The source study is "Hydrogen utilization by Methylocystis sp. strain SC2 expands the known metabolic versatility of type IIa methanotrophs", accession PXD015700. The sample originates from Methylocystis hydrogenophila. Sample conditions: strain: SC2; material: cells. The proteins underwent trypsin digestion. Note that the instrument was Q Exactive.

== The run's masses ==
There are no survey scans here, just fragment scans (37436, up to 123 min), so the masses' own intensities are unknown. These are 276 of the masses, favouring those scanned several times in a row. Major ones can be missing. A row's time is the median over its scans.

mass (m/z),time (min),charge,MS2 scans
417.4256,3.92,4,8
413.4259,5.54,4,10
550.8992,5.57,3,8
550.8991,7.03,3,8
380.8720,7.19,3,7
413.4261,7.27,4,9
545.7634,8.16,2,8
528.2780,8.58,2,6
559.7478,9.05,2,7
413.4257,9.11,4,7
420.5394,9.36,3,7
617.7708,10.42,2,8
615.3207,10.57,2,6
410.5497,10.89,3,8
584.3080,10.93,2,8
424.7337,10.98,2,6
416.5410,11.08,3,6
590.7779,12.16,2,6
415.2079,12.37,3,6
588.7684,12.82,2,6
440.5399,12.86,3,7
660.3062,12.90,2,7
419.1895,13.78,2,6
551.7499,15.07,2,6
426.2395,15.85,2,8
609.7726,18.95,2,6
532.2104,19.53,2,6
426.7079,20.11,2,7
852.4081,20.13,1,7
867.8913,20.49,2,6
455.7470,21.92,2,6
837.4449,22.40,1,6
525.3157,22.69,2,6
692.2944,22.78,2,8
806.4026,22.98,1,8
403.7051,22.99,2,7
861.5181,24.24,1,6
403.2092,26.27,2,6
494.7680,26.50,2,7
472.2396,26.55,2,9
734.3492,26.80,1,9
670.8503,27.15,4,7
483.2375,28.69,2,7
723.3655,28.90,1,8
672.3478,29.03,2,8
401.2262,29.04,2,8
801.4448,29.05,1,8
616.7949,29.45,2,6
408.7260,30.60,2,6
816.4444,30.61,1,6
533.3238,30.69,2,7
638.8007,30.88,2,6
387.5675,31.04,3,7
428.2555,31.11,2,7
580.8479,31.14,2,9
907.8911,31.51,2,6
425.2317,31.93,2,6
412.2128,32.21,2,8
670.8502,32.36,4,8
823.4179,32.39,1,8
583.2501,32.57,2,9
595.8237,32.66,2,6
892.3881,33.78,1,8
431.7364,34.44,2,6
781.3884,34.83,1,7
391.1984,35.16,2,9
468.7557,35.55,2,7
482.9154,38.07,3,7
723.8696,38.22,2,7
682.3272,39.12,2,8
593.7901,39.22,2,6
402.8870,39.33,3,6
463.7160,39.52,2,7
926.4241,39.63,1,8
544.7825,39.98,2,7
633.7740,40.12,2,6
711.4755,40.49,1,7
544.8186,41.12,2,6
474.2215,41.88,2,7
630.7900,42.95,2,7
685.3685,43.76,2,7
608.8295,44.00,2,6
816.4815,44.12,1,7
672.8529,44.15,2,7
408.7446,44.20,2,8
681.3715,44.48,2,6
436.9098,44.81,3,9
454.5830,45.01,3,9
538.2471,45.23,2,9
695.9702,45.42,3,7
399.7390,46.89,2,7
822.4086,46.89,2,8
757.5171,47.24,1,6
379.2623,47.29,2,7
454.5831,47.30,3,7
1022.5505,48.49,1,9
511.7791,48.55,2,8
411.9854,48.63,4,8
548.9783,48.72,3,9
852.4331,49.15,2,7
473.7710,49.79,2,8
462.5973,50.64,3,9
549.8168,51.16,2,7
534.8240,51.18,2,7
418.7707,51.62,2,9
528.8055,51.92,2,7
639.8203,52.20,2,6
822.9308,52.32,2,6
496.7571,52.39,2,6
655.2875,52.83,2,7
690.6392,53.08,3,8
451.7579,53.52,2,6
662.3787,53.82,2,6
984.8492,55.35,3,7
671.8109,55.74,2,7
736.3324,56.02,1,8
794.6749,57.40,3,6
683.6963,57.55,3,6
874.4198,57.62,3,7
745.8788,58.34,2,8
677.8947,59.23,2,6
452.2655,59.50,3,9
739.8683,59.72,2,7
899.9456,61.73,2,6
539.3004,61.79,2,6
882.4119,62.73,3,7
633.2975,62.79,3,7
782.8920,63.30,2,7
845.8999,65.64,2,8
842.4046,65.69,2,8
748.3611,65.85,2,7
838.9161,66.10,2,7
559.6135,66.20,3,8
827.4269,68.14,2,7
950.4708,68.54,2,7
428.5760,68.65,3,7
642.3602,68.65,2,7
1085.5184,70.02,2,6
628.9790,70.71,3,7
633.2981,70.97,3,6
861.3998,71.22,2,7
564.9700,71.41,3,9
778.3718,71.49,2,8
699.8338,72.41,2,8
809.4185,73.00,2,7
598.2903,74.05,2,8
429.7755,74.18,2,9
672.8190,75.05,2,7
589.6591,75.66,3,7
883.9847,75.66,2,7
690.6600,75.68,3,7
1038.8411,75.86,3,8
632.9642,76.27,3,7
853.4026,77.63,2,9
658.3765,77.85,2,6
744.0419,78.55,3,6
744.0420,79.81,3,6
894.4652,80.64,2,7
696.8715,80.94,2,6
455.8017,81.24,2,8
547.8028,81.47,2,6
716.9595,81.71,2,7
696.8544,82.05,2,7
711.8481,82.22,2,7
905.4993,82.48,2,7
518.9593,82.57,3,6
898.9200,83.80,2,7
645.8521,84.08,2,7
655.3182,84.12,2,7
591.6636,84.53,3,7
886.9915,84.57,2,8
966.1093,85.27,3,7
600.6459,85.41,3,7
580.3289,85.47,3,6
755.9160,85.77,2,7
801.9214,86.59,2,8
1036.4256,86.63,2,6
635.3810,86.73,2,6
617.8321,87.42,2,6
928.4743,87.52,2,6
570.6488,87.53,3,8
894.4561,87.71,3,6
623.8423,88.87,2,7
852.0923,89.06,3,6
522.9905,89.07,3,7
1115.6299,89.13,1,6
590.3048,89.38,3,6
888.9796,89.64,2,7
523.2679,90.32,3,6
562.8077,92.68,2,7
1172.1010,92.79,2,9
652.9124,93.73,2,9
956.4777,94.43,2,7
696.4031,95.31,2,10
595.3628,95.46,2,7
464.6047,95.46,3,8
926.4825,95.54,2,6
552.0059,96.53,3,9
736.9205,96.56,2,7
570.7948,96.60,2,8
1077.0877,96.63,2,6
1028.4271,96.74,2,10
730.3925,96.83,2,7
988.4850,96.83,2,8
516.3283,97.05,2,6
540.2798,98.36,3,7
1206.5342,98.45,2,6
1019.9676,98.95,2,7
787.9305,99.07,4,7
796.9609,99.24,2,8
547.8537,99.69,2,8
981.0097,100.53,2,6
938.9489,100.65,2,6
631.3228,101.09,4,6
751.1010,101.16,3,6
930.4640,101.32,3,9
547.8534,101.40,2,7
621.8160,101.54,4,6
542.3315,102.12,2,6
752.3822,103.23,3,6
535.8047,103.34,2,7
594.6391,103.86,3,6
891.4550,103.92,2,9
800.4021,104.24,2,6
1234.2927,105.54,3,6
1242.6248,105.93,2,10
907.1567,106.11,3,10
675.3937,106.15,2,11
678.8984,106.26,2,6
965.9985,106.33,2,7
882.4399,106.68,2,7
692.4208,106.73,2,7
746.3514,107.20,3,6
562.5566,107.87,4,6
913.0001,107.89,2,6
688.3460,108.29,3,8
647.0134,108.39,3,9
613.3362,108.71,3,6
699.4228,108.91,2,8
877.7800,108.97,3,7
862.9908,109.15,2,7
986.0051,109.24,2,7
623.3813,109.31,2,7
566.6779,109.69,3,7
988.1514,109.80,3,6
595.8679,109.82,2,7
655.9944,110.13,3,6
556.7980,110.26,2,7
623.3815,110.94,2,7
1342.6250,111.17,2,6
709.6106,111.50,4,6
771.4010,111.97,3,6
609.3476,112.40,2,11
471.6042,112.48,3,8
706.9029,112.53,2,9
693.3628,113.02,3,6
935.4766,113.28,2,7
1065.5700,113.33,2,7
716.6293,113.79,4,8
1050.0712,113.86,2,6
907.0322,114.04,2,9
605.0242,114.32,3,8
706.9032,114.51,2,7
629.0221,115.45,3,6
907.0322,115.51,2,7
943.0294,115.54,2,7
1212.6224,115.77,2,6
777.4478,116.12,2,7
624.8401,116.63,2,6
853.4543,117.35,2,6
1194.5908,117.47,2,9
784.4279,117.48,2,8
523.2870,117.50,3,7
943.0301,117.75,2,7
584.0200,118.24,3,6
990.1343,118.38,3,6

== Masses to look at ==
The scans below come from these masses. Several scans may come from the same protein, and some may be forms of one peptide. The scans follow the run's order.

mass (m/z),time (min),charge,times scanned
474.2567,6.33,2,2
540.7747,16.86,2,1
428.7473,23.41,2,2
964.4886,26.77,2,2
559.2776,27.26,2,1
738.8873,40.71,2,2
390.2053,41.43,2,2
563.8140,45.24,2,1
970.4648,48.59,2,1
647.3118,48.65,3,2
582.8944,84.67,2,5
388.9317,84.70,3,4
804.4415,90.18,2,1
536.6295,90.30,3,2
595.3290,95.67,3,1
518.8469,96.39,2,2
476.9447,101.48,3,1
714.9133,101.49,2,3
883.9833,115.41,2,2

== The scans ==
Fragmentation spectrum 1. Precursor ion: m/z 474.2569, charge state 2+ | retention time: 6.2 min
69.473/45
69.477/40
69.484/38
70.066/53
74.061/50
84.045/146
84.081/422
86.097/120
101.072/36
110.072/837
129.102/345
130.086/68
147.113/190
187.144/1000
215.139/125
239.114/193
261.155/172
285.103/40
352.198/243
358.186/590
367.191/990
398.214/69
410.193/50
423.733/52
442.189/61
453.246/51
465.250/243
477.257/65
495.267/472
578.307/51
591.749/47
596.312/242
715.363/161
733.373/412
Putative peptide: TIHTPHGGK
Match probability: 99%
Peak annotations:
69.473/45 ?
69.477/40 ?
69.484/38 ?
70.066/53 imm P
74.061/50 a1
84.045/146 ?
84.081/422 imm K-NH3
86.097/120 imm L/I
101.072/36 ?
110.072/837 imm H
129.102/345 y1-H2O
130.086/68 y1-NH3
147.113/190 y1
187.144/1000 a2
215.139/125 b2
239.114/193 int HT
261.155/172 y3
285.103/40 ?
352.198/243 b3
358.186/590 y7-H2O^2
367.191/990 y7^2
398.214/69 y4
410.193/50 ?
423.733/52 y8^2
442.189/61 ?
453.246/51 b4
465.250/243 precursor-H2O^2
477.257/65 ?
495.267/472 y5
578.307/51 y6-H2O
591.749/47 ?
596.312/242 y6
715.363/161 y7-H2O
733.373/412 y7

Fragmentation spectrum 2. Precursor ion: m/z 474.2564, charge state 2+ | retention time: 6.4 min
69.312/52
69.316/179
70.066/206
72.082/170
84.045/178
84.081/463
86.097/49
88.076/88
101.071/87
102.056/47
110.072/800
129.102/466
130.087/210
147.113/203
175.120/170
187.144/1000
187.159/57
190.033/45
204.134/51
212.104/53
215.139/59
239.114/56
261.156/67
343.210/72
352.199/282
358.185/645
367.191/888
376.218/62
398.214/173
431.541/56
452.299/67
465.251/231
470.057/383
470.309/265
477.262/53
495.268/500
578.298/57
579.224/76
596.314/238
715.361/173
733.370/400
Same precursor as scan 1 and at about the same time. Recurring here: scan 1's b3, y1, y3, y4, y5, y6, y7 and y7^2.
Putative peptide: TIHTPHGGK
Match probability: 99%
Peak annotations:
69.312/52 ?
69.316/179 ?
70.066/206 imm P
72.082/170 ?
84.045/178 ?
84.081/463 imm K-NH3
86.097/49 imm L/I
88.076/88 ?
101.071/87 ?
102.056/47 ?
110.072/800 imm H
129.102/466 y1-H2O
130.087/210 y1-NH3
147.113/203 y1
175.120/170 ?
187.144/1000 a2
187.159/57 ?
190.033/45 ?
204.134/51 y2
212.104/53 ?
215.139/59 b2
239.114/56 int HT
261.156/67 y3
343.210/72 ?
352.199/282 b3
358.185/645 y7-H2O^2
367.191/888 y7^2
376.218/62 ?
398.214/173 y4
431.541/56 ?
452.299/67 ?
465.251/231 precursor-H2O^2
470.057/383 ?
470.309/265 ?
477.262/53 ?
495.268/500 y5
578.298/57 ?
579.224/76 ?
596.314/238 y6
715.361/173 y7-H2O
733.370/400 y7

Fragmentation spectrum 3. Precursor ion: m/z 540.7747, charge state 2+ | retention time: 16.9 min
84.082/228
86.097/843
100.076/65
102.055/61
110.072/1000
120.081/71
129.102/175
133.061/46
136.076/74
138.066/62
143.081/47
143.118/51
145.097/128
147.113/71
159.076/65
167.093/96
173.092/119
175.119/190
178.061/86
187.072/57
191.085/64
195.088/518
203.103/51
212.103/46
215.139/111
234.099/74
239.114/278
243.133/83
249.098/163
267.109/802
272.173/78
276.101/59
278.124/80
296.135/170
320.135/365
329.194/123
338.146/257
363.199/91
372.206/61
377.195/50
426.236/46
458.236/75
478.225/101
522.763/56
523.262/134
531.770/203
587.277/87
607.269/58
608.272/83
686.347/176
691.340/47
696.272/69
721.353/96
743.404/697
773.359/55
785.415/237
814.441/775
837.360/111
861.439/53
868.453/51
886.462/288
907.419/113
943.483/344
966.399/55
Putative peptide: HEAPGIEATR
Match probability: 90%
Peak annotations:
84.082/228 ?
86.097/843 imm L/I
100.076/65 ?
102.055/61 imm E
110.072/1000 imm H
120.081/71 ?
129.102/175 ?
133.061/46 ?
136.076/74 ?
138.066/62 ?
143.081/47 ?
143.118/51 ?
145.097/128 int AT-CO
147.113/71 ?
159.076/65 ?
167.093/96 ?
173.092/119 int AT
175.119/190 y1
178.061/86 ?
187.072/57 ?
191.085/64 ?
195.088/518 ?
203.103/51 ?
212.103/46 ?
215.139/111 int IE-CO
234.099/74 ?
239.114/278 a2
243.133/83 int IE
249.098/163 b2-H2O
267.109/802 b2
272.173/78 ?
276.101/59 ?
278.124/80 ?
296.135/170 ?
320.135/365 b3-H2O
329.194/123 y3-H2O
338.146/257 b3
363.199/91 y7-H2O^2
372.206/61 y7^2
377.195/50 ?
426.236/46 ?
458.236/75 y4-H2O
478.225/101 ?
522.763/56 ?
523.262/134 ?
531.770/203 precursor-H2O^2
587.277/87 ?
607.269/58 ?
608.272/83 ?
686.347/176 ?
691.340/47 ?
696.272/69 ?
721.353/96 ?
743.404/697 y7
773.359/55 ?
785.415/237 ?
814.441/775 y8
837.360/111 ?
861.439/53 ?
868.453/51 ?
886.462/288 ?
907.419/113 ?
943.483/344 y9
966.399/55 ?

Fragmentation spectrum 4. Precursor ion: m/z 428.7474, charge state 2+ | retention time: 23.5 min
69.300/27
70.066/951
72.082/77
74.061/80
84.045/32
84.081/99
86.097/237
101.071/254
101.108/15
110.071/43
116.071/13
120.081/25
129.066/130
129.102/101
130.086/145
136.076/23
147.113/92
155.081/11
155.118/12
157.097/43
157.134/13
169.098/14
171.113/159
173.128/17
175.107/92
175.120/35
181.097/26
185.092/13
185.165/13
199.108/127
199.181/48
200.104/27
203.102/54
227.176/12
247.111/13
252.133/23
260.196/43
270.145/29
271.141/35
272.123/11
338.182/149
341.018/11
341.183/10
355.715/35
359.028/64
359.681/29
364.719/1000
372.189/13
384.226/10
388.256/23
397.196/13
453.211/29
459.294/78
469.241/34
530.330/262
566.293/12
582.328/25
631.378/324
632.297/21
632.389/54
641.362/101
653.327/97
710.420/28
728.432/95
Putative peptide: GAPTAAQLK
Match probability: 99%
Peak annotations:
69.300/27 ?
70.066/951 imm P
72.082/77 ?
74.061/80 imm T
84.045/32 imm Q-NH3
84.081/99 imm K-NH3
86.097/237 imm L/I
101.071/254 a2
101.108/15 imm K
110.071/43 ?
116.071/13 ?
120.081/25 ?
129.066/130 b2
129.102/101 y1-H2O
130.086/145 y1-NH3
136.076/23 ?
147.113/92 y1
155.081/11 ?
155.118/12 ?
157.097/43 ?
157.134/13 ?
169.098/14 int AP
171.113/159 int PT-CO
173.128/17 ?
175.107/92 ?
175.120/35 ?
181.097/26 int PT-H2O
185.092/13 ?
185.165/13 ?
199.108/127 int PT
199.181/48 ?
200.104/27 int AQ
203.102/54 ?
227.176/12 ?
247.111/13 ?
252.133/23 int APT-H2O
260.196/43 y2
270.145/29 int APT
271.141/35 int AAQ
272.123/11 ?
338.182/149 ?
341.018/11 ?
341.183/10 int APTA
355.715/35 y7-H2O^2
359.028/64 ?
359.681/29 ?
364.719/1000 y7^2
372.189/13 int TAAQ
384.226/10 int AAQL
388.256/23 y3
397.196/13 ?
453.211/29 ?
459.294/78 y4
469.241/34 b6
530.330/262 y5
566.293/12 ?
582.328/25 int PTAAQL
631.378/324 y6
632.297/21 ?
632.389/54 ?
641.362/101 ?
653.327/97 ?
710.420/28 y7-H2O
728.432/95 y7

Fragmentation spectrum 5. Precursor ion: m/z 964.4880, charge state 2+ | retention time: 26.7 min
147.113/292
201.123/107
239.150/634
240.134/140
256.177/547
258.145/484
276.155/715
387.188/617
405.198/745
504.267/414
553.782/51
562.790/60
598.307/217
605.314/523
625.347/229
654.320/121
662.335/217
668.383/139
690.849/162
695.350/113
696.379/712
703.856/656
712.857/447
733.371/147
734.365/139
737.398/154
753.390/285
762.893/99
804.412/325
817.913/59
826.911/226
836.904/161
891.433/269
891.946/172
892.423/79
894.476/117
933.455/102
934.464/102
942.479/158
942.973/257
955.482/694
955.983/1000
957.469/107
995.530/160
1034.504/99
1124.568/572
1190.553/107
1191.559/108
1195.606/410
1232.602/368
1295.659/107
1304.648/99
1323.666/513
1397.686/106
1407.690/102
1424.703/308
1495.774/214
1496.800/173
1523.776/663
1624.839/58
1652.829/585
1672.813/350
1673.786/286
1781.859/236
Putative peptide: VRPSGQAPTTEAQTVEEK
Match probability: 99%
Peak annotations:
147.113/292 y1
201.123/107 int TV
239.150/634 b2-NH3
240.134/140 ?
256.177/547 b2
258.145/484 y2-H2O
276.155/715 y2
387.188/617 y3-H2O
405.198/745 y3
504.267/414 y4
553.782/51 b11-H2O^2
562.790/60 b11^2
598.307/217 b12^2
605.314/523 y5
625.347/229 b6
654.320/121 ?
662.335/217 b13^2
668.383/139 a7
690.849/162 ?
695.350/113 ?
696.379/712 b7
703.856/656 b14-H2O^2
712.857/447 b14^2
733.371/147 y6
734.365/139 ?
737.398/154 ?
753.390/285 b15-H2O^2
762.893/99 ?
804.412/325 y7
817.913/59 b16-H2O^2
826.911/226 b16^2
836.904/161 y16^2
891.433/269 b17^2
891.946/172 ?
892.423/79 ?
894.476/117 b9
933.455/102 y8
934.464/102 y8+i
942.479/158 ?
942.973/257 ?
955.482/694 precursor-H2O^2
955.983/1000 precursor-NH3^2
957.469/107 ?
995.530/160 b10
1034.504/99 y9
1124.568/572 b11
1190.553/107 ?
1191.559/108 ?
1195.606/410 b12
1232.602/368 y11
1295.659/107 ?
1304.648/99 ?
1323.666/513 b13
1397.686/106 ?
1407.690/102 b14-NH3
1424.703/308 b14
1495.774/214 ?
1496.800/173 ?
1523.776/663 b15
1624.839/58 ?
1652.829/585 b16
1672.813/350 y16
1673.786/286 ?
1781.859/236 b17

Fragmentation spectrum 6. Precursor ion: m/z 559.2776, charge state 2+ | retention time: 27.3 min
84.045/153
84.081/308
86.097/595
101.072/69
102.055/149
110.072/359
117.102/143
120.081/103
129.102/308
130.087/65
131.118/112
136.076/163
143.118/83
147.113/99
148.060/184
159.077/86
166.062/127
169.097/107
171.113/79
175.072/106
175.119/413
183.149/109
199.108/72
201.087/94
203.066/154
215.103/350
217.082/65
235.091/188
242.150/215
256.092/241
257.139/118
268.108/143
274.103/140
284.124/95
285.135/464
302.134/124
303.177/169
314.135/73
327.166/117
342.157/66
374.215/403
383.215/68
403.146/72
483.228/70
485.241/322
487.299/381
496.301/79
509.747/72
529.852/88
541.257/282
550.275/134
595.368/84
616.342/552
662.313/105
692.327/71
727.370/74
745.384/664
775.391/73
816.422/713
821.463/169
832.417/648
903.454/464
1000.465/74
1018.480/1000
Putative peptide: VDSAEELAQR
Match probability: 99%
Peak annotations:
84.045/153 imm E-H2O
84.081/308 ?
86.097/595 imm L/I
101.072/69 imm Q
102.055/149 imm E
110.072/359 ?
117.102/143 ?
120.081/103 ?
129.102/308 ?
130.087/65 ?
131.118/112 ?
136.076/163 ?
143.118/83 ?
147.113/99 ?
148.060/184 ?
159.077/86 int SA
166.062/127 ?
169.097/107 ?
171.113/79 ?
175.072/106 int DS-CO
175.119/413 y1
183.149/109 ?
199.108/72 ?
201.087/94 int AE
203.066/154 int DS
215.103/350 b2
217.082/65 ?
235.091/188 ?
242.150/215 ?
256.092/241 int DSA-H2O
257.139/118 ?
268.108/143 ?
274.103/140 int DSA
284.124/95 b3-H2O
285.135/464 ?
302.134/124 b3
303.177/169 y2
314.135/73 ?
327.166/117 ?
342.157/66 ?
374.215/403 y3
383.215/68 ?
403.146/72 int DSAE
483.228/70 ?
485.241/322 ?
487.299/381 y4
496.301/79 ?
509.747/72 y9^2
529.852/88 ?
541.257/282 ?
550.275/134 precursor-H2O^2
595.368/84 ?
616.342/552 y5
662.313/105 ?
692.327/71 ?
727.370/74 y6-H2O
745.384/664 y6
775.391/73 ?
816.422/713 y7
821.463/169 ?
832.417/648 ?
903.454/464 y8
1000.465/74 y9-H2O
1018.480/1000 y9
Probable second peptide in the scan: FHGLTAEGER, charge 2, m/z 558.78; its peaks: b2 285.14, b3 342.16, y6 662.31, y7 775.39, y8 832.42

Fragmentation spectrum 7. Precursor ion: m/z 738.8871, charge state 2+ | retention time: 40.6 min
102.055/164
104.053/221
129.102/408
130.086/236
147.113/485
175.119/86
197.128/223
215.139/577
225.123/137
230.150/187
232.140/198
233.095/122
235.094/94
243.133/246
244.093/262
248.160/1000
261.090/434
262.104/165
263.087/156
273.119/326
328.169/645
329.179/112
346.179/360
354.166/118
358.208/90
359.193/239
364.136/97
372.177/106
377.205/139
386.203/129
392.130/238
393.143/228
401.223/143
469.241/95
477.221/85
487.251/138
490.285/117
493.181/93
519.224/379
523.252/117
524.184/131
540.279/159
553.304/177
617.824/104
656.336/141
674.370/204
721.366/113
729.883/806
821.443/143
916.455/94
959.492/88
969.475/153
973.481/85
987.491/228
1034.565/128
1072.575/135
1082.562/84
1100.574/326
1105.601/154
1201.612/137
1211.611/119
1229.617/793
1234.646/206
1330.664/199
Putative peptide: ELEAGRPYALETK
Match probability: 99%
Peak annotations:
102.055/164 a1
104.053/221 ?
129.102/408 y1-H2O
130.086/236 y1-NH3
147.113/485 y1
175.119/86 ?
197.128/223 ?
215.139/577 a2
225.123/137 b2-H2O
230.150/187 y2-H2O
232.140/198 ?
233.095/122 ?
235.094/94 ?
243.133/246 b2
244.093/262 ?
248.160/1000 y2
261.090/434 ?
262.104/165 ?
263.087/156 ?
273.119/326 ?
328.169/645 ?
329.179/112 ?
346.179/360 ?
354.166/118 b3-H2O
358.208/90 ?
359.193/239 y3-H2O
364.136/97 ?
372.177/106 b3
377.205/139 y3
386.203/129 ?
392.130/238 ?
393.143/228 ?
401.223/143 ?
469.241/95 ?
477.221/85 ?
487.251/138 ?
490.285/117 y4
493.181/93 ?
519.224/379 ?
523.252/117 ?
524.184/131 ?
540.279/159 ?
553.304/177 y10^2
617.824/104 y11^2
656.336/141 b6
674.370/204 y12^2
721.366/113 ?
729.883/806 precursor-H2O^2
821.443/143 y7
916.455/94 b8
959.492/88 a9
969.475/153 b9-H2O
973.481/85 ?
987.491/228 b9
1034.565/128 y9
1072.575/135 a10
1082.562/84 b10-H2O
1100.574/326 b10
1105.601/154 y10
1201.612/137 ?
1211.611/119 b11-H2O
1229.617/793 b11
1234.646/206 y11
1330.664/199 b12

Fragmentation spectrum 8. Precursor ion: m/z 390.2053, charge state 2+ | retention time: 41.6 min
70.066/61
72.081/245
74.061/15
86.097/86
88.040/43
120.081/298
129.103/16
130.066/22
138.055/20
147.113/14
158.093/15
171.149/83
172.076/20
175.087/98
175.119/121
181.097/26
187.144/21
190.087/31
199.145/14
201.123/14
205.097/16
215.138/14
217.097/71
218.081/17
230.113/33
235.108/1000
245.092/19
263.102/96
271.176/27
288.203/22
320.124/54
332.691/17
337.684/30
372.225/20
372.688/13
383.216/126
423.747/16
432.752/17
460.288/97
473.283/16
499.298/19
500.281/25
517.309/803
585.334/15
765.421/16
Putative peptide: DFGATLR
Match probability: 80%
Peak annotations:
70.066/61 ?
72.081/245 ?
74.061/15 imm T
86.097/86 imm L/I
88.040/43 a1
120.081/298 imm F
129.103/16 ?
130.066/22 ?
138.055/20 ?
147.113/14 ?
158.093/15 y1-NH3
171.149/83 ?
172.076/20 ?
175.087/98 ?
175.119/121 y1
181.097/26 ?
187.144/21 int TL-CO
190.087/31 ?
199.145/14 ?
201.123/14 ?
205.097/16 int FG
215.138/14 int TL
217.097/71 ?
218.081/17 ?
230.113/33 int GAT
235.108/1000 a2
245.092/19 b2-H2O
263.102/96 b2
271.176/27 y2-NH3
288.203/22 y2
320.124/54 b3
332.691/17 y6^2
337.684/30 ?
372.225/20 y3-NH3
372.688/13 ?
383.216/126 ?
423.747/16 ?
432.752/17 ?
460.288/97 y4
473.283/16 ?
499.298/19 y5-H2O
500.281/25 y5-NH3
517.309/803 y5
585.334/15 ?
765.421/16 ?

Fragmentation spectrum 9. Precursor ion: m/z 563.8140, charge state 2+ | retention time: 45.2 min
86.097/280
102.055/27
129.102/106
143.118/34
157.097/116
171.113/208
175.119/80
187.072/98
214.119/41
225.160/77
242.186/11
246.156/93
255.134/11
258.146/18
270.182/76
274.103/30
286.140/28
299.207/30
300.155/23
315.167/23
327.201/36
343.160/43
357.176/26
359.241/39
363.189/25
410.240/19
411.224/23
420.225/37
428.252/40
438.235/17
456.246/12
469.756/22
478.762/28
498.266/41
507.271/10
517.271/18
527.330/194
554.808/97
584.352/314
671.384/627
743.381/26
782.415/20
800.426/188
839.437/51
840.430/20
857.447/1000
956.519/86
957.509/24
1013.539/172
Putative peptide: LGVGESGPALAR
Match probability: 99%
Peak annotations:
86.097/280 imm L/I
102.055/27 imm E
129.102/106 int GV-CO
143.118/34 a2
157.097/116 int GV
171.113/208 b2
175.119/80 y1
187.072/98 int GE
214.119/41 int GVG
225.160/77 ?
242.186/11 a3
246.156/93 y2
255.134/11 ?
258.146/18 ?
270.182/76 b3
274.103/30 int GES
286.140/28 int VGE
299.207/30 a4
300.155/23 ?
315.167/23 ?
327.201/36 b4
343.160/43 int GVGE
357.176/26 ?
359.241/39 y3
363.189/25 ?
410.240/19 ?
411.224/23 ?
420.225/37 y9-H2O^2
428.252/40 a5
438.235/17 b5-H2O
456.246/12 b5
469.756/22 y10-H2O^2
478.762/28 y10^2
498.266/41 y11-H2O^2
507.271/10 y11^2
517.271/18 ?
527.330/194 y5
554.808/97 precursor-H2O^2
584.352/314 y6
671.384/627 y7
743.381/26 ?
782.415/20 y8-H2O
800.426/188 y8
839.437/51 y9-H2O
840.430/20 y9-NH3
857.447/1000 y9
956.519/86 y10
957.509/24 ?
1013.539/172 y11

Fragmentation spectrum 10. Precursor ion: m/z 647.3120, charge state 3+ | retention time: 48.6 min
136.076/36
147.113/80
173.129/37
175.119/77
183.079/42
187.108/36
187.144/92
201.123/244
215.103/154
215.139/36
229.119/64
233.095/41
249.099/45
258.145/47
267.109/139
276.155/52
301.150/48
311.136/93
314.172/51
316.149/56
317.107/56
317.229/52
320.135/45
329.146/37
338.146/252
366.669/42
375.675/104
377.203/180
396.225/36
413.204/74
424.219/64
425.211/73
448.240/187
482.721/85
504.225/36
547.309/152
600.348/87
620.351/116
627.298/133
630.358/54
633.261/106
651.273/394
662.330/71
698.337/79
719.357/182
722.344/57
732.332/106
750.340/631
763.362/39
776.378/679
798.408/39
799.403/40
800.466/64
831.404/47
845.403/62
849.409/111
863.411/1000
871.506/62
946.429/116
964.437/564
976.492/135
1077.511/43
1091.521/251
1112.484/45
Putative peptide: EHAPSEVVDISGGDVATEK
Match probability: 99%
Peak annotations:
136.076/36 ?
147.113/80 y1
173.129/37 int IS-CO
175.119/77 ?
183.079/42 ?
187.108/36 int VD-CO
187.144/92 ?
201.123/244 int IS
215.103/154 int VD
215.139/36 ?
229.119/64 int EV
233.095/41 ?
249.099/45 b2-H2O
258.145/47 y2-H2O
267.109/139 b2
276.155/52 y2
301.150/48 ?
311.136/93 ?
314.172/51 int VVD
316.149/56 int SEV
317.107/56 int SGGD
317.229/52 ?
320.135/45 b3-H2O
329.146/37 int GGDV
338.146/252 b3
366.669/42 b7-H2O^2
375.675/104 b7^2
377.203/180 y3
396.225/36 ?
413.204/74 int PSEV
424.219/64 ?
425.211/73 b8^2
448.240/187 y4
482.721/85 b9^2
504.225/36 b5-H2O
547.309/152 y5
600.348/87 ?
620.351/116 ?
627.298/133 int PSEVVD
630.358/54 ?
633.261/106 b6-H2O
651.273/394 b6
662.330/71 y6
698.337/79 ?
719.357/182 y7
722.344/57 a7
732.332/106 b7-H2O
750.340/631 b7
763.362/39 ?
776.378/679 y8
798.408/39 ?
799.403/40 ?
800.466/64 ?
831.404/47 b8-H2O
845.403/62 y9-H2O
849.409/111 b8
863.411/1000 y9
871.506/62 ?
946.429/116 b9-H2O
964.437/564 b9
976.492/135 y10
1077.511/43 ?
1091.521/251 y11
1112.484/45 ?

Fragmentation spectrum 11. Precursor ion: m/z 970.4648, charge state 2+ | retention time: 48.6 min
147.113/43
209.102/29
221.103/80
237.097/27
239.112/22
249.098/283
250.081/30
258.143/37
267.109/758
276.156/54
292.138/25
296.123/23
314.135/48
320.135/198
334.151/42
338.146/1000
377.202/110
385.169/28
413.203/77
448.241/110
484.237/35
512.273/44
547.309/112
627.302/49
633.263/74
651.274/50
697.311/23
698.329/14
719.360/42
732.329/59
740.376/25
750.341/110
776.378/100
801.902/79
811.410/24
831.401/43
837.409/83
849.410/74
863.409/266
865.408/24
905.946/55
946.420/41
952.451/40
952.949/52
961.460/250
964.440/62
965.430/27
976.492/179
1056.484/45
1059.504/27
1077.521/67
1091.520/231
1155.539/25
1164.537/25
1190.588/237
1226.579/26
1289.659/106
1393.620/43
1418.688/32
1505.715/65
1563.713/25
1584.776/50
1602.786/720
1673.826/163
The same neutral mass as scan 10, in a different charge state and at about the same time. Shared peaks include that scan's y3, y4, y5, y7, y8, y9, y10 and y11.
Putative peptide: EHAPSEVVDISGGDVATEK
Match probability: 99%
Peak annotations:
147.113/43 y1
209.102/29 int HA
221.103/80 ?
237.097/27 ?
239.112/22 a2
249.098/283 b2-H2O
250.081/30 ?
258.143/37 y2-H2O
267.109/758 b2
276.156/54 y2
292.138/25 ?
296.123/23 int PSE-H2O
314.135/48 int PSE
320.135/198 b3-H2O
334.151/42 ?
338.146/1000 b3
377.202/110 y3
385.169/28 int APSE
413.203/77 int PSEV
448.241/110 y4
484.237/35 ?
512.273/44 int PSEVV
547.309/112 y5
627.302/49 int PSEVVD
633.263/74 b6-H2O
651.274/50 b6
697.311/23 b14^2
698.329/14 ?
719.360/42 y7
732.329/59 b7-H2O
740.376/25 ?
750.341/110 b7
776.378/100 y8
801.902/79 y16^2
811.410/24 ?
831.401/43 b8-H2O
837.409/83 y17^2
849.410/74 b8
863.409/266 y9
865.408/24 ?
905.946/55 y18^2
946.420/41 b9-H2O
952.451/40 ?
952.949/52 ?
961.460/250 precursor-H2O^2
964.440/62 b9
965.430/27 ?
976.492/179 y10
1056.484/45 ?
1059.504/27 b10-H2O
1077.521/67 b10
1091.520/231 y11
1155.539/25 ?
1164.537/25 ?
1190.588/237 y12
1226.579/26 ?
1289.659/106 y13
1393.620/43 b14
1418.688/32 y14
1505.715/65 ?
1563.713/25 ?
1584.776/50 y16-H2O
1602.786/720 y16
1673.826/163 y17

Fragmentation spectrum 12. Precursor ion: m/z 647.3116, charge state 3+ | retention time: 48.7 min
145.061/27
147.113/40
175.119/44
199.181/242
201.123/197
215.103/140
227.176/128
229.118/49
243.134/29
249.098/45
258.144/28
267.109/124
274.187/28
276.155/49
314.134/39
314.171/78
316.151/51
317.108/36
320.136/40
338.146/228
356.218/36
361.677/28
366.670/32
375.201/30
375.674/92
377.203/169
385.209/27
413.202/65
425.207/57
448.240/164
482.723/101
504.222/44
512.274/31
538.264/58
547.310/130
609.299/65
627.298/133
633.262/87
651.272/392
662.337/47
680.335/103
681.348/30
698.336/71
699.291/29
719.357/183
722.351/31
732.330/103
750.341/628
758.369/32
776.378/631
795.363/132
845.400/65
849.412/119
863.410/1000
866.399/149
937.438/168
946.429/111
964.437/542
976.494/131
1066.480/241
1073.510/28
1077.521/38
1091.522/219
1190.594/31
Same precursor as scan 10 and at about the same time. Shared peaks include scan 10's y4, y5, y6, y7, y8, y9, y10 and y11.
Putative peptide: EHAPSEVVDISGGDVATEK
Match probability: 99%
Peak annotations:
145.061/27 int SG
147.113/40 y1
175.119/44 ?
199.181/242 ?
201.123/197 int IS
215.103/140 int VD
227.176/128 ?
229.118/49 int EV
243.134/29 ?
249.098/45 b2-H2O
258.144/28 y2-H2O
267.109/124 b2
274.187/28 ?
276.155/49 y2
314.134/39 int PSE
314.171/78 int VVD
316.151/51 int SEV
317.108/36 int SGGD
320.136/40 b3-H2O
338.146/228 b3
356.218/36 ?
361.677/28 ?
366.670/32 b7-H2O^2
375.201/30 ?
375.674/92 b7^2
377.203/169 y3
385.209/27 ?
413.202/65 int PSEV
425.207/57 b8^2
448.240/164 y4
482.723/101 b9^2
504.222/44 b5-H2O
512.274/31 int PSEVV
538.264/58 ?
547.310/130 y5
609.299/65 ?
627.298/133 int PSEVVD
633.262/87 b6-H2O
651.272/392 b6
662.337/47 y6
680.335/103 ?
681.348/30 ?
698.336/71 ?
699.291/29 ?
719.357/183 y7
722.351/31 a7
732.330/103 b7-H2O
750.341/628 b7
758.369/32 y8-H2O
776.378/631 y8
795.363/132 ?
845.400/65 y9-H2O
849.412/119 b8
863.410/1000 y9
866.399/149 ?
937.438/168 ?
946.429/111 b9-H2O
964.437/542 b9
976.494/131 y10
1066.480/241 ?
1073.510/28 y11-H2O
1077.521/38 b10
1091.522/219 y11
1190.594/31 y12
Probable second peptide in the scan: LLEAADAAYAER, charge 2, m/z 646.83; its peaks: y1 175.12, b2 227.18, b3 356.22, y3 375.20, y4 538.26, y5 609.30, y6 680.34, y7 795.36, y8 866.40, y9 937.44, y10 1066.48

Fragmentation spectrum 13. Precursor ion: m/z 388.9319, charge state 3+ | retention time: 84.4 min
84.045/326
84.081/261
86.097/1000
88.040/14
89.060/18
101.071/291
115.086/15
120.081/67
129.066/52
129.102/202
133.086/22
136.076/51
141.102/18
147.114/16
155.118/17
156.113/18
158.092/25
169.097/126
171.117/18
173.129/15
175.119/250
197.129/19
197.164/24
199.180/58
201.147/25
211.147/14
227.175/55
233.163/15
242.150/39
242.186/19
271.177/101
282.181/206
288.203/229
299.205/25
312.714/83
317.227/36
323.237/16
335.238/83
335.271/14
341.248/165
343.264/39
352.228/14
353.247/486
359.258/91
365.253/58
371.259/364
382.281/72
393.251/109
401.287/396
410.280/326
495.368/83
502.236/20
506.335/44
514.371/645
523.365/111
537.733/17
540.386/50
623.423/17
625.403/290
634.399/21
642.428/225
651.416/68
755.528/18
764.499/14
Putative peptide: KIPALQLILR
Match probability: 99%
Peak annotations:
84.045/326 imm Q-NH3
84.081/261 imm K-NH3
86.097/1000 imm L/I
88.040/14 ?
89.060/18 ?
101.071/291 imm Q
115.086/15 ?
120.081/67 ?
129.066/52 ?
129.102/202 ?
133.086/22 ?
136.076/51 ?
141.102/18 int PA-CO
147.114/16 ?
155.118/17 ?
156.113/18 ?
158.092/25 y1-NH3
169.097/126 int PA
171.117/18 ?
173.129/15 ?
175.119/250 y1
197.129/19 b4-NH3^2
197.164/24 ?
199.180/58 int LI-CO
201.147/25 y3^2
211.147/14 ?
227.175/55 int LI
233.163/15 ?
242.150/39 int LQ
242.186/19 b2
271.177/101 y2-NH3
282.181/206 int IPA
288.203/229 y2
299.205/25 ?
312.714/83 ?
317.227/36 ?
323.237/16 ?
335.238/83 ?
335.271/14 ?
341.248/165 ?
343.264/39 ?
352.228/14 ?
353.247/486 ?
359.258/91 ?
365.253/58 ?
371.259/364 ?
382.281/72 a4
393.251/109 b4-NH3
401.287/396 y3
410.280/326 b4
495.368/83 a5
502.236/20 ?
506.335/44 b5-NH3
514.371/645 y4
523.365/111 b5
537.733/17 ?
540.386/50 ?
623.423/17 a6
625.403/290 y5-NH3
634.399/21 b6-NH3
642.428/225 y5
651.416/68 b6
755.528/18 ?
764.499/14 b7

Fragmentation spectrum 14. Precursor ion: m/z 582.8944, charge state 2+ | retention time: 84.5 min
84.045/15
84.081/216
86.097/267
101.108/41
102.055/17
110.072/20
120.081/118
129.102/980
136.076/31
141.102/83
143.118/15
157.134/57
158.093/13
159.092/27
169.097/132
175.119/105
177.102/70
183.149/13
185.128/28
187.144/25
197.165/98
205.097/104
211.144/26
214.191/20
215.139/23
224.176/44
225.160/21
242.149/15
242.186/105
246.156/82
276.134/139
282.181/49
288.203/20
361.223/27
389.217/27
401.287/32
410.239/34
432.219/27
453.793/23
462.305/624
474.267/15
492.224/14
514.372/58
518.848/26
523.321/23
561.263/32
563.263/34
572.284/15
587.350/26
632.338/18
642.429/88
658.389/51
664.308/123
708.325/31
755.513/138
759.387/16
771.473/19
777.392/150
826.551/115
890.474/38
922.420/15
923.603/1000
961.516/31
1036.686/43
The same neutral mass as scan 13, at another charge and at about the same time. The peaks in common include that scan's b2, y1, y2, y3, y4 and y5.
Putative peptide: KIPALQLILR
Match probability: 99%
Peak annotations:
84.045/15 imm Q-NH3
84.081/216 imm K-NH3
86.097/267 imm L/I
101.108/41 a1
102.055/17 ?
110.072/20 ?
120.081/118 ?
129.102/980 ?
136.076/31 ?
141.102/83 int PA-CO
143.118/15 ?
157.134/57 int AL-CO
158.093/13 y1-NH3
159.092/27 ?
169.097/132 int PA
175.119/105 y1
177.102/70 ?
183.149/13 int IP-CO
185.128/28 int AL
187.144/25 ?
197.165/98 ?
205.097/104 ?
211.144/26 int IP
214.191/20 a2
215.139/23 ?
224.176/44 b2-H2O
225.160/21 b2-NH3
242.149/15 int LQ
242.186/105 b2
246.156/82 ?
276.134/139 ?
282.181/49 int IPA
288.203/20 y2
361.223/27 ?
389.217/27 ?
401.287/32 y3
410.239/34 int PALQ
432.219/27 ?
453.793/23 y8-NH3^2
462.305/624 y8^2
474.267/15 ?
492.224/14 ?
514.372/58 y4
518.848/26 y9^2
523.321/23 int PALQL
561.263/32 ?
563.263/34 ?
572.284/15 ?
587.350/26 ?
632.338/18 ?
642.429/88 y5
658.389/51 ?
664.308/123 ?
708.325/31 ?
755.513/138 y6
759.387/16 ?
771.473/19 ?
777.392/150 ?
826.551/115 y7
890.474/38 ?
922.420/15 ?
923.603/1000 y8
961.516/31 ?
1036.686/43 y9

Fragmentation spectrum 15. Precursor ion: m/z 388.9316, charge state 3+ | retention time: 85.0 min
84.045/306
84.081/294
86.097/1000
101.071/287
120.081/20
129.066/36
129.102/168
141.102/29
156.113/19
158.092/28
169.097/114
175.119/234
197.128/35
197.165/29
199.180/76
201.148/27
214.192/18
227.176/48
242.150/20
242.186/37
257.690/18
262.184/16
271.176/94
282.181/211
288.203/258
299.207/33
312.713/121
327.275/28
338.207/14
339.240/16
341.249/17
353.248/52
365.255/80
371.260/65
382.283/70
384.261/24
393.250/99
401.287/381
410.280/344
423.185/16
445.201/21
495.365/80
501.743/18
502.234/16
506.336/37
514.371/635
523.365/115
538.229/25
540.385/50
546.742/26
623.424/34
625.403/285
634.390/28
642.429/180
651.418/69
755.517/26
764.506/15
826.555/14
Same precursor as scan 13. Recurring here: scan 13's b6, b7, y1, y2, y3, y3^2, y4 and y5.
Putative peptide: KIPALQLILR
Match probability: 99%
Peak annotations:
84.045/306 imm Q-NH3
84.081/294 imm K-NH3
86.097/1000 imm L/I
101.071/287 imm Q
120.081/20 ?
129.066/36 ?
129.102/168 ?
141.102/29 int PA-CO
156.113/19 ?
158.092/28 y1-NH3
169.097/114 int PA
175.119/234 y1
197.128/35 b4-NH3^2
197.165/29 ?
199.180/76 int LI-CO
201.148/27 y3^2
214.192/18 a2
227.176/48 int LI
242.150/20 int LQ
242.186/37 b2
257.690/18 y4^2
262.184/16 b5^2
271.176/94 y2-NH3
282.181/211 int IPA
288.203/258 y2
299.207/33 ?
312.713/121 ?
327.275/28 ?
338.207/14 ?
339.240/16 b3
341.249/17 ?
353.248/52 ?
365.255/80 ?
371.260/65 ?
382.283/70 a4
384.261/24 y3-NH3
393.250/99 b4-NH3
401.287/381 y3
410.280/344 b4
423.185/16 ?
445.201/21 ?
495.365/80 a5
501.743/18 ?
502.234/16 ?
506.336/37 b5-NH3
514.371/635 y4
523.365/115 b5
538.229/25 ?
540.385/50 ?
546.742/26 ?
623.424/34 a6
625.403/285 y5-NH3
634.390/28 b6-NH3
642.429/180 y5
651.418/69 b6
755.517/26 y6
764.506/15 b7
826.555/14 y7

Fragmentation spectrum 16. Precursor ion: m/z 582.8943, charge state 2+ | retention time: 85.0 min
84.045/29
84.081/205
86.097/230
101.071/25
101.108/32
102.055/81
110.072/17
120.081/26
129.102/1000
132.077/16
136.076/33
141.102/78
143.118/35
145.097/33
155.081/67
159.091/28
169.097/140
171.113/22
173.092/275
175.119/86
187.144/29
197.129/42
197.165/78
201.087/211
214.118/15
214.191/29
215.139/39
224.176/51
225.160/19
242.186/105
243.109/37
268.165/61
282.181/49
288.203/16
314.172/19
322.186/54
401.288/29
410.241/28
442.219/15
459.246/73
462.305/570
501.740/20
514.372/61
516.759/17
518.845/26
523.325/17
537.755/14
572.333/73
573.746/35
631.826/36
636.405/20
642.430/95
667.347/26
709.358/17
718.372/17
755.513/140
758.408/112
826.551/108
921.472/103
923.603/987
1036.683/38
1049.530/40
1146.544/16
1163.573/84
Same neutral mass as scan 13, in a different charge state. Recurring here: that scan's b2, y1, y2, y3, y4 and y5.
Putative peptide: KIPALQLILR
Match probability: 99%
Peak annotations:
84.045/29 imm Q-NH3
84.081/205 imm K-NH3
86.097/230 imm L/I
101.071/25 imm Q
101.108/32 a1
102.055/81 ?
110.072/17 ?
120.081/26 ?
129.102/1000 ?
132.077/16 ?
136.076/33 ?
141.102/78 int PA-CO
143.118/35 ?
145.097/33 ?
155.081/67 ?
159.091/28 ?
169.097/140 int PA
171.113/22 ?
173.092/275 ?
175.119/86 y1
187.144/29 ?
197.129/42 ?
197.165/78 ?
201.087/211 ?
214.118/15 ?
214.191/29 a2
215.139/39 ?
224.176/51 b2-H2O
225.160/19 b2-NH3
242.186/105 b2
243.109/37 ?
268.165/61 ?
282.181/49 int IPA
288.203/16 y2
314.172/19 ?
322.186/54 ?
401.288/29 y3
410.241/28 int PALQ
442.219/15 ?
459.246/73 ?
462.305/570 y8^2
501.740/20 ?
514.372/61 y4
516.759/17 ?
518.845/26 y9^2
523.325/17 int PALQL
537.755/14 ?
572.333/73 ?
573.746/35 ?
631.826/36 ?
636.405/20 int PALQLI
642.430/95 y5
667.347/26 ?
709.358/17 ?
718.372/17 ?
755.513/140 y6
758.408/112 ?
826.551/108 y7
921.472/103 ?
923.603/987 y8
1036.683/38 y9
1049.530/40 ?
1146.544/16 ?
1163.573/84 ?

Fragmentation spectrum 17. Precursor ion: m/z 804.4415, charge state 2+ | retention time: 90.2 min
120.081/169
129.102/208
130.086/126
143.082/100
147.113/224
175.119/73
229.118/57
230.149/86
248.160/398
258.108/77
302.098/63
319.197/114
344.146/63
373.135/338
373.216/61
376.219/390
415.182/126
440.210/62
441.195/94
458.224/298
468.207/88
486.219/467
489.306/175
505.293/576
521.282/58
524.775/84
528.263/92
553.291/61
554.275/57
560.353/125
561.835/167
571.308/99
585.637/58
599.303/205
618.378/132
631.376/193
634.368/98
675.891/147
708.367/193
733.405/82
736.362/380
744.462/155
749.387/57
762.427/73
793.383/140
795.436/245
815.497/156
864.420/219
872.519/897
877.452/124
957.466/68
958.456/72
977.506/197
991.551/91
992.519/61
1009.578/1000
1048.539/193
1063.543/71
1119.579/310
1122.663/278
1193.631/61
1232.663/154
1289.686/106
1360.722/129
Putative peptide: AADDLLHGAIAALGATK
Match probability: 99%
Peak annotations:
120.081/169 ?
129.102/208 y1-H2O
130.086/126 y1-NH3
143.082/100 b2
147.113/224 y1
175.119/73 ?
229.118/57 int DL
230.149/86 y2-H2O
248.160/398 y2
258.108/77 b3
302.098/63 int ADD
319.197/114 y3
344.146/63 int DDL
373.135/338 b4
373.216/61 ?
376.219/390 y4
415.182/126 int ADDL
440.210/62 ?
441.195/94 ?
458.224/298 a5
468.207/88 b5-H2O
486.219/467 b5
489.306/175 y5
505.293/576 y11^2
521.282/58 ?
524.775/84 b11^2
528.263/92 ?
553.291/61 ?
554.275/57 ?
560.353/125 ?
561.835/167 y12^2
571.308/99 a6
585.637/58 ?
599.303/205 b6
618.378/132 y13^2
631.376/193 y7
634.368/98 ?
675.891/147 y14^2
708.367/193 a7
733.405/82 y15^2
736.362/380 b7
744.462/155 y8
749.387/57 ?
762.427/73 ?
793.383/140 b8
795.436/245 precursor-H2O^2
815.497/156 y9
864.420/219 b9
872.519/897 y10
877.452/124 ?
957.466/68 ?
958.456/72 ?
977.506/197 b10
991.551/91 ?
992.519/61 ?
1009.578/1000 y11
1048.539/193 b11
1063.543/71 ?
1119.579/310 b12
1122.663/278 y12
1193.631/61 ?
1232.663/154 b13
1289.686/106 b14
1360.722/129 b15

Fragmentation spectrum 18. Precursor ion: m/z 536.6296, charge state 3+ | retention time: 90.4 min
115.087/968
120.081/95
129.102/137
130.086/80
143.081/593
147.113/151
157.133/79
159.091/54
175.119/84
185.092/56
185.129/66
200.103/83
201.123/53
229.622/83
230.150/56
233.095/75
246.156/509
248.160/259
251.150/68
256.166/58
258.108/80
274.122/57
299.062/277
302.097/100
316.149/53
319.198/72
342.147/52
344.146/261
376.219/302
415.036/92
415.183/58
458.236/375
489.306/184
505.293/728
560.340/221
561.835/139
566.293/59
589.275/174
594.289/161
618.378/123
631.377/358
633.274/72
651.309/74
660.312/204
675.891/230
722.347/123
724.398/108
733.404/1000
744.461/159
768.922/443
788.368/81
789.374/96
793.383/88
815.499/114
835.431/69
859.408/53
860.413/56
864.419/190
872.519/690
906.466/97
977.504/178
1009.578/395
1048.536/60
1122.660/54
Same neutral mass as scan 17, in a different charge state and at about the same time. Recurring here: that scan's y10, y11, y11^2, y12, y12^2, y13^2, y14^2 and y15^2.
Putative peptide: AADDLLHGAIAALGATK
Match probability: 99%
Peak annotations:
115.087/968 a2
120.081/95 ?
129.102/137 y1-H2O
130.086/80 y1-NH3
143.081/593 b2
147.113/151 y1
157.133/79 int AI-CO
159.091/54 ?
175.119/84 ?
185.092/56 ?
185.129/66 int AI
200.103/83 ?
201.123/53 ?
229.622/83 ?
230.150/56 y2-H2O
233.095/75 ?
246.156/509 ?
248.160/259 y2
251.150/68 int LH
256.166/58 int AIA
258.108/80 b3
274.122/57 ?
299.062/277 ?
302.097/100 int ADD
316.149/53 ?
319.198/72 y3
342.147/52 ?
344.146/261 int DDL
376.219/302 y4
415.036/92 ?
415.183/58 int ADDL
458.236/375 ?
489.306/184 y5
505.293/728 y11^2
560.340/221 y6
561.835/139 y12^2
566.293/59 ?
589.275/174 ?
594.289/161 ?
618.378/123 y13^2
631.377/358 y7
633.274/72 ?
651.309/74 ?
660.312/204 ?
675.891/230 y14^2
722.347/123 ?
724.398/108 y15-H2O^2
733.404/1000 y15^2
744.461/159 y8
768.922/443 y16^2
788.368/81 ?
789.374/96 ?
793.383/88 b8
815.499/114 y9
835.431/69 ?
859.408/53 ?
860.413/56 ?
864.419/190 b9
872.519/690 y10
906.466/97 ?
977.504/178 b10
1009.578/395 y11
1048.536/60 b11
1122.660/54 y12

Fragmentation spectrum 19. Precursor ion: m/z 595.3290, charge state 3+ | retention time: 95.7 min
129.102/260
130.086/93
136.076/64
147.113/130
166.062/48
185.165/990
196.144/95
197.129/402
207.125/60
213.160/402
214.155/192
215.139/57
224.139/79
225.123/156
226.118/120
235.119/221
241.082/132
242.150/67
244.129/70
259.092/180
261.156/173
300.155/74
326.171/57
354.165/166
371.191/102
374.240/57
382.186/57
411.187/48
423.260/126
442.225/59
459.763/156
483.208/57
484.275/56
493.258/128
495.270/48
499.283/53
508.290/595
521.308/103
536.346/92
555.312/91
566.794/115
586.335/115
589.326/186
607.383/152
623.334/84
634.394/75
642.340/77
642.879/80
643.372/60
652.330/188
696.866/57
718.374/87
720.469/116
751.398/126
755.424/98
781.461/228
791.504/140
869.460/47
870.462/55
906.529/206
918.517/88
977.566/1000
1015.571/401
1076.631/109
Putative peptide: QLEELGVPHFIFLNK
Match probability: 99%
Peak annotations:
129.102/260 y1-H2O
130.086/93 y1-NH3
136.076/64 ?
147.113/130 y1
166.062/48 ?
185.165/990 ?
196.144/95 ?
197.129/402 int VP
207.125/60 int PH-CO
213.160/402 ?
214.155/192 a2
215.139/57 ?
224.139/79 b2-H2O
225.123/156 b2-NH3
226.118/120 ?
235.119/221 int PH
241.082/132 int EE-H2O
242.150/67 b2
244.129/70 y2-NH3
259.092/180 int EE
261.156/173 y2
300.155/74 int ELG
326.171/57 ?
354.165/166 b3-NH3
371.191/102 b3
374.240/57 y3
382.186/57 int PHF
411.187/48 ?
423.260/126 ?
442.225/59 ?
459.763/156 y7^2
483.208/57 b4-NH3
484.275/56 ?
493.258/128 b9-H2O^2
495.270/48 int PHFI
499.283/53 ?
508.290/595 y8^2
521.308/103 y4
536.346/92 ?
555.312/91 ?
566.794/115 b10-H2O^2
586.335/115 y10^2
589.326/186 precursor-H2O^3
607.383/152 ?
623.334/84 b11-H2O^2
634.394/75 y5
642.340/77 int PHFIF
642.879/80 y11^2
643.372/60 ?
652.330/188 b6-H2O
696.866/57 b12-H2O^2
718.374/87 ?
720.469/116 ?
751.398/126 b7-H2O
755.424/98 int PHFIFL
781.461/228 y6
791.504/140 ?
869.460/47 ?
870.462/55 ?
906.529/206 ?
918.517/88 y7
977.566/1000 ?
1015.571/401 y8
1076.631/109 ?

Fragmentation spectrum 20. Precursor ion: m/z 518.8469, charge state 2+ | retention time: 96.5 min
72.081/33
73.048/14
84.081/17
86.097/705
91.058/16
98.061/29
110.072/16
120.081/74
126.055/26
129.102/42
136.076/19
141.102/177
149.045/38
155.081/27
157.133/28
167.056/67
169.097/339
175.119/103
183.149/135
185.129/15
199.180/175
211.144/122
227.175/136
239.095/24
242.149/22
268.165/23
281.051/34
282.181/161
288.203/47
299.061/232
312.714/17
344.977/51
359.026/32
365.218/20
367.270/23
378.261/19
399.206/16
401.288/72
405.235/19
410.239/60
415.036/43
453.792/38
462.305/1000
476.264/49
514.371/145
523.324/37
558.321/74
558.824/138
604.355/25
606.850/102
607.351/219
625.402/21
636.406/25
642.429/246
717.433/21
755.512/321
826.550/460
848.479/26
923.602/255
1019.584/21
Relative to scan 15, this peptide measures about 128.09 Da lighter. The peaks in common include scan 15's y1, y2, y3, y4, y5, y6 and y7. Moved by the same mass: that scan's b3 to 211.14 (b2 here), b4 to 282.18 (b3 here), b6 to 523.32 (b5 here), b7 to 636.41 (b6 here).
Putative peptide: IPALQLILR
Match probability: 99%
Peak annotations:
72.081/33 ?
73.048/14 ?
84.081/17 ?
86.097/705 imm L/I
91.058/16 ?
98.061/29 ?
110.072/16 ?
120.081/74 ?
126.055/26 ?
129.102/42 ?
136.076/19 ?
141.102/177 int PA-CO
149.045/38 ?
155.081/27 ?
157.133/28 int AL-CO
167.056/67 ?
169.097/339 int PA
175.119/103 y1
183.149/135 a2
185.129/15 int AL
199.180/175 int LI-CO
211.144/122 b2
227.175/136 int LI
239.095/24 ?
242.149/22 int LQ
268.165/23 ?
281.051/34 ?
282.181/161 b3
288.203/47 y2
299.061/232 ?
312.714/17 ?
344.977/51 ?
359.026/32 ?
365.218/20 ?
367.270/23 ?
378.261/19 y6^2
399.206/16 ?
401.288/72 y3
405.235/19 ?
410.239/60 int PALQ
415.036/43 ?
453.792/38 y8-NH3^2
462.305/1000 y8^2
476.264/49 ?
514.371/145 y4
523.324/37 b5
558.321/74 ?
558.824/138 ?
604.355/25 ?
606.850/102 ?
607.351/219 ?
625.402/21 y5-NH3
636.406/25 b6
642.429/246 y5
717.433/21 ?
755.512/321 y6
826.550/460 y7
848.479/26 ?
923.602/255 y8
1019.584/21 ?

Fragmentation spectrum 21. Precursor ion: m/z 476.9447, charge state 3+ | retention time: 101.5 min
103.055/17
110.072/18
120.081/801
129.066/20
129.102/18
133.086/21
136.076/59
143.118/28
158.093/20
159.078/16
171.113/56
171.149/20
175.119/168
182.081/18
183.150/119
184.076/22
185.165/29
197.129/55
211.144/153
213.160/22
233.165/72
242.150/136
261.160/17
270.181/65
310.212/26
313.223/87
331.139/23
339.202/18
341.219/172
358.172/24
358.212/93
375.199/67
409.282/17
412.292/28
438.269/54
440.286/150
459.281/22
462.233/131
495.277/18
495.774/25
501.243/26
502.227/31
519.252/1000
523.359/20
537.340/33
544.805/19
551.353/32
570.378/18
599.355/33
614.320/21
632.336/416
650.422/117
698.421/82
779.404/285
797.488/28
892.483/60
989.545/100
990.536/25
Putative peptide: AGLVVPLFIGSAER
Match probability: 99%
Peak annotations:
103.055/17 ?
110.072/18 ?
120.081/801 imm F
129.066/20 b2
129.102/18 ?
133.086/21 ?
136.076/59 ?
143.118/28 int GL-CO
158.093/20 y1-NH3
159.078/16 int SA
171.113/56 int GL
171.149/20 ?
175.119/168 y1
182.081/18 ?
183.150/119 int PL-CO
184.076/22 ?
185.165/29 int LV-CO
197.129/55 int VP
211.144/153 int PL
213.160/22 int LV
233.165/72 int LF-CO
242.150/136 b3
261.160/17 int LF
270.181/65 int GLV
310.212/26 int VPL
313.223/87 a4
331.139/23 ?
339.202/18 ?
341.219/172 b4
358.172/24 y3-NH3
358.212/93 int PLF
375.199/67 y3
409.282/17 int LVVP
412.292/28 a5
438.269/54 ?
440.286/150 b5
459.281/22 ?
462.233/131 y4
495.277/18 y9^2
495.774/25 ?
501.243/26 y5-H2O
502.227/31 y5-NH3
519.252/1000 y5
523.359/20 ?
537.340/33 b6
544.805/19 y10^2
551.353/32 ?
570.378/18 ?
599.355/33 ?
614.320/21 y6-H2O
632.336/416 y6
650.422/117 b7
698.421/82 ?
779.404/285 y7
797.488/28 b8
892.483/60 y8
989.545/100 y9
990.536/25 ?

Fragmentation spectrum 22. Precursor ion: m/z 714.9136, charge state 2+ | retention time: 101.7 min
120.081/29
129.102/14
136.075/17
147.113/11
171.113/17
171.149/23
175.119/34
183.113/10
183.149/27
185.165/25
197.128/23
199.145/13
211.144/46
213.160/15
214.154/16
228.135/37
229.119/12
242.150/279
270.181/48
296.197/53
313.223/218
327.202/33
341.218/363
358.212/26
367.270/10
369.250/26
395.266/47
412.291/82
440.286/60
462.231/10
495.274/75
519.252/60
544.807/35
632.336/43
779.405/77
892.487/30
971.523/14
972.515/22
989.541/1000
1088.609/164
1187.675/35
Same neutral mass as scan 21, at another charge and at about the same time. The peaks in common include scan 21's y4, y5, y6, y7, y8, y9, y9^2 and y10^2.
Putative peptide: AGLVVPLFIGSAER
Match probability: 99%
Peak annotations:
120.081/29 imm F
129.102/14 ?
136.075/17 ?
147.113/11 ?
171.113/17 int GL
171.149/23 int VV-CO
175.119/34 y1
183.113/10 ?
183.149/27 int PL-CO
185.165/25 int LV-CO
197.128/23 int VP
199.145/13 int VV
211.144/46 int PL
213.160/15 int LV
214.154/16 a3
228.135/37 ?
229.119/12 ?
242.150/279 b3
270.181/48 int GLV
296.197/53 int VVP
313.223/218 a4
327.202/33 ?
341.218/363 b4
358.212/26 int PLF
367.270/10 ?
369.250/26 int GLVV
395.266/47 ?
412.291/82 a5
440.286/60 b5
462.231/10 y4
495.274/75 y9^2
519.252/60 y5
544.807/35 y10^2
632.336/43 y6
779.405/77 y7
892.487/30 y8
971.523/14 y9-H2O
972.515/22 y9-NH3
989.541/1000 y9
1088.609/164 y10
1187.675/35 y11

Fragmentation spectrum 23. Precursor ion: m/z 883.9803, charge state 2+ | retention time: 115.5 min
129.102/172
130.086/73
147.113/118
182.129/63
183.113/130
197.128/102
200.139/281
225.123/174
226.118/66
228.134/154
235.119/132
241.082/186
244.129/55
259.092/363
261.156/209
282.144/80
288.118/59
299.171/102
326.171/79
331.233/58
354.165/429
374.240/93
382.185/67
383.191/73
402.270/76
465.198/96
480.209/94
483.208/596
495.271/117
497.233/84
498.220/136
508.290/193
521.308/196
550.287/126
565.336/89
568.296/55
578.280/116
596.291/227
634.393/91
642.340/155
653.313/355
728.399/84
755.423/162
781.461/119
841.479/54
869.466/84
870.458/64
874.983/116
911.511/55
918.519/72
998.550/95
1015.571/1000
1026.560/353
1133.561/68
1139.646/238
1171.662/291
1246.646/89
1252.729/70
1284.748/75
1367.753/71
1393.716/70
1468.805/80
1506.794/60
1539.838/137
Relative to scan 19, this peptide measures about 17.02 Da lighter. The peaks in common include scan 19's y2, y3, y4, y5, y6, y7, y8 and y8^2. Moved by the same mass: scan 19's b3 to 354.17.
Putative peptide: (-17.03)-QLEELGVPHFIFLNK
Match probability: 99%
Peak annotations:
129.102/172 y1-H2O
130.086/73 y1-NH3
147.113/118 y1
182.129/63 ?
183.113/130 ?
197.128/102 a2
200.139/281 ?
225.123/174 b2
226.118/66 ?
228.134/154 ?
235.119/132 int PH
241.082/186 int EE-H2O
244.129/55 y2-NH3
259.092/363 int EE
261.156/209 y2
282.144/80 ?
288.118/59 ?
299.171/102 ?
326.171/79 a3
331.233/58 ?
354.165/429 b3
374.240/93 y3
382.185/67 int PHF
383.191/73 ?
402.270/76 ?
465.198/96 b4-H2O
480.209/94 ?
483.208/596 b4
495.271/117 int PHFI
497.233/84 ?
498.220/136 ?
508.290/193 y8^2
521.308/196 y4
550.287/126 ?
565.336/89 ?
568.296/55 a5
578.280/116 b5-H2O
596.291/227 b5
634.393/91 y5
642.340/155 int PHFIF
653.313/355 b6
728.399/84 ?
755.423/162 int PHFIFL
781.461/119 y6
841.479/54 ?
869.466/84 ?
870.458/64 ?
874.983/116 ?
911.511/55 ?
918.519/72 y7
998.550/95 y8-NH3
1015.571/1000 y8
1026.560/353 ?
1133.561/68 b10
1139.646/238 ?
1171.662/291 y10
1246.646/89 b11
1252.729/70 ?
1284.748/75 y11
1367.753/71 ?
1393.716/70 b12
1468.805/80 ?
1506.794/60 b13
1539.838/137 ?
Probable second peptide in the scan: QVATDILGQLYYAALK, charge 2, m/z 883.99; its peaks: b2 228.13, b3 299.17, y3 331.23, y4 402.27, y5 565.34, y6 728.40, y7 841.48, y9 1026.56, y10 1139.65, y11 1252.73, y12 1367.75, y13 1468.81, y14 1539.84

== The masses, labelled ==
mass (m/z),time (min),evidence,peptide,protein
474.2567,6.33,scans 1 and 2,TIHTPHGGK,Elongation factor G (A0A3G8M1I0)
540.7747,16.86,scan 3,HEAPGIEATR,Elongation factor G (A0A3G8M1I0)
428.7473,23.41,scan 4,GAPTAAQLK,Uncharacterized protein (A0ABX6EK14)
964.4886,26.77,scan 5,VRPSGQAPTTEAQTVEEK,Uncharacterized protein (A0ABX6EK14)
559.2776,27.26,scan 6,VDSAEELAQR,Uncharacterized protein (A0ABX6EK14)
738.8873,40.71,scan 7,ELEAGRPYALETK,Uncharacterized protein (A0ABX6EK14)
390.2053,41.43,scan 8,DFGATLR (uncertain),"Uncharacterized protein (A0ABX6EK14), if the peptide is right"
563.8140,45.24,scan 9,LGVGESGPALAR,Elongation factor G (A0A3G8M1I0)
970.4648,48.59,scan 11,EHAPSEVVDISGGDVATEK,Elongation factor G (A0A3G8M1I0)
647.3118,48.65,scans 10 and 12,EHAPSEVVDISGGDVATEK,Elongation factor G (A0A3G8M1I0)
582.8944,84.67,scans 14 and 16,KIPALQLILR,Elongation factor G (A0A3G8M1I0)
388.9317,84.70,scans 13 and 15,KIPALQLILR,Elongation factor G (A0A3G8M1I0)
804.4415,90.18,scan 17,AADDLLHGAIAALGATK,Uncharacterized protein (A0ABX6EK14)
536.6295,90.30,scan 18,AADDLLHGAIAALGATK,Uncharacterized protein (A0ABX6EK14)
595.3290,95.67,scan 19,QLEELGVPHFIFLNK,Elongation factor G (A0A3G8M1I0)
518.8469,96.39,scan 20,IPALQLILR,Elongation factor G (A0A3G8M1I0)
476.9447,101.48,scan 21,AGLVVPLFIGSAER,Elongation factor G (A0A3G8M1I0)
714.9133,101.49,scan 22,AGLVVPLFIGSAER,Elongation factor G (A0A3G8M1I0)
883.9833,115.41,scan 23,(-17.03)-QLEELGVPHFIFLNK,Elongation factor G (A0A3G8M1I0)

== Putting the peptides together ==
- Scans 1, 2, 3, 9, 10, 11, 12, 13, 14, 15, 16, 19, 20, 21, 22 and 23: 8 peptides of Elongation factor G (EHO51_02970, A0A3G8M1I0, Methylocystis rosea). These scans cover residues 125-149, 201-219, 261-274, 287-296, 299-310 and 314-322 of its 699 residues.
- Scans 4, 5, 6, 7, 17 and 18: 5 peptides of Uncharacterized protein (F7D13_09300, A0ABX6EK14, Methylocystis rosea). These scans cover residues 184-193, 302-314, 336-344, 379-396 and 443-459 of its 460 residues. Scan 8 may belong here too.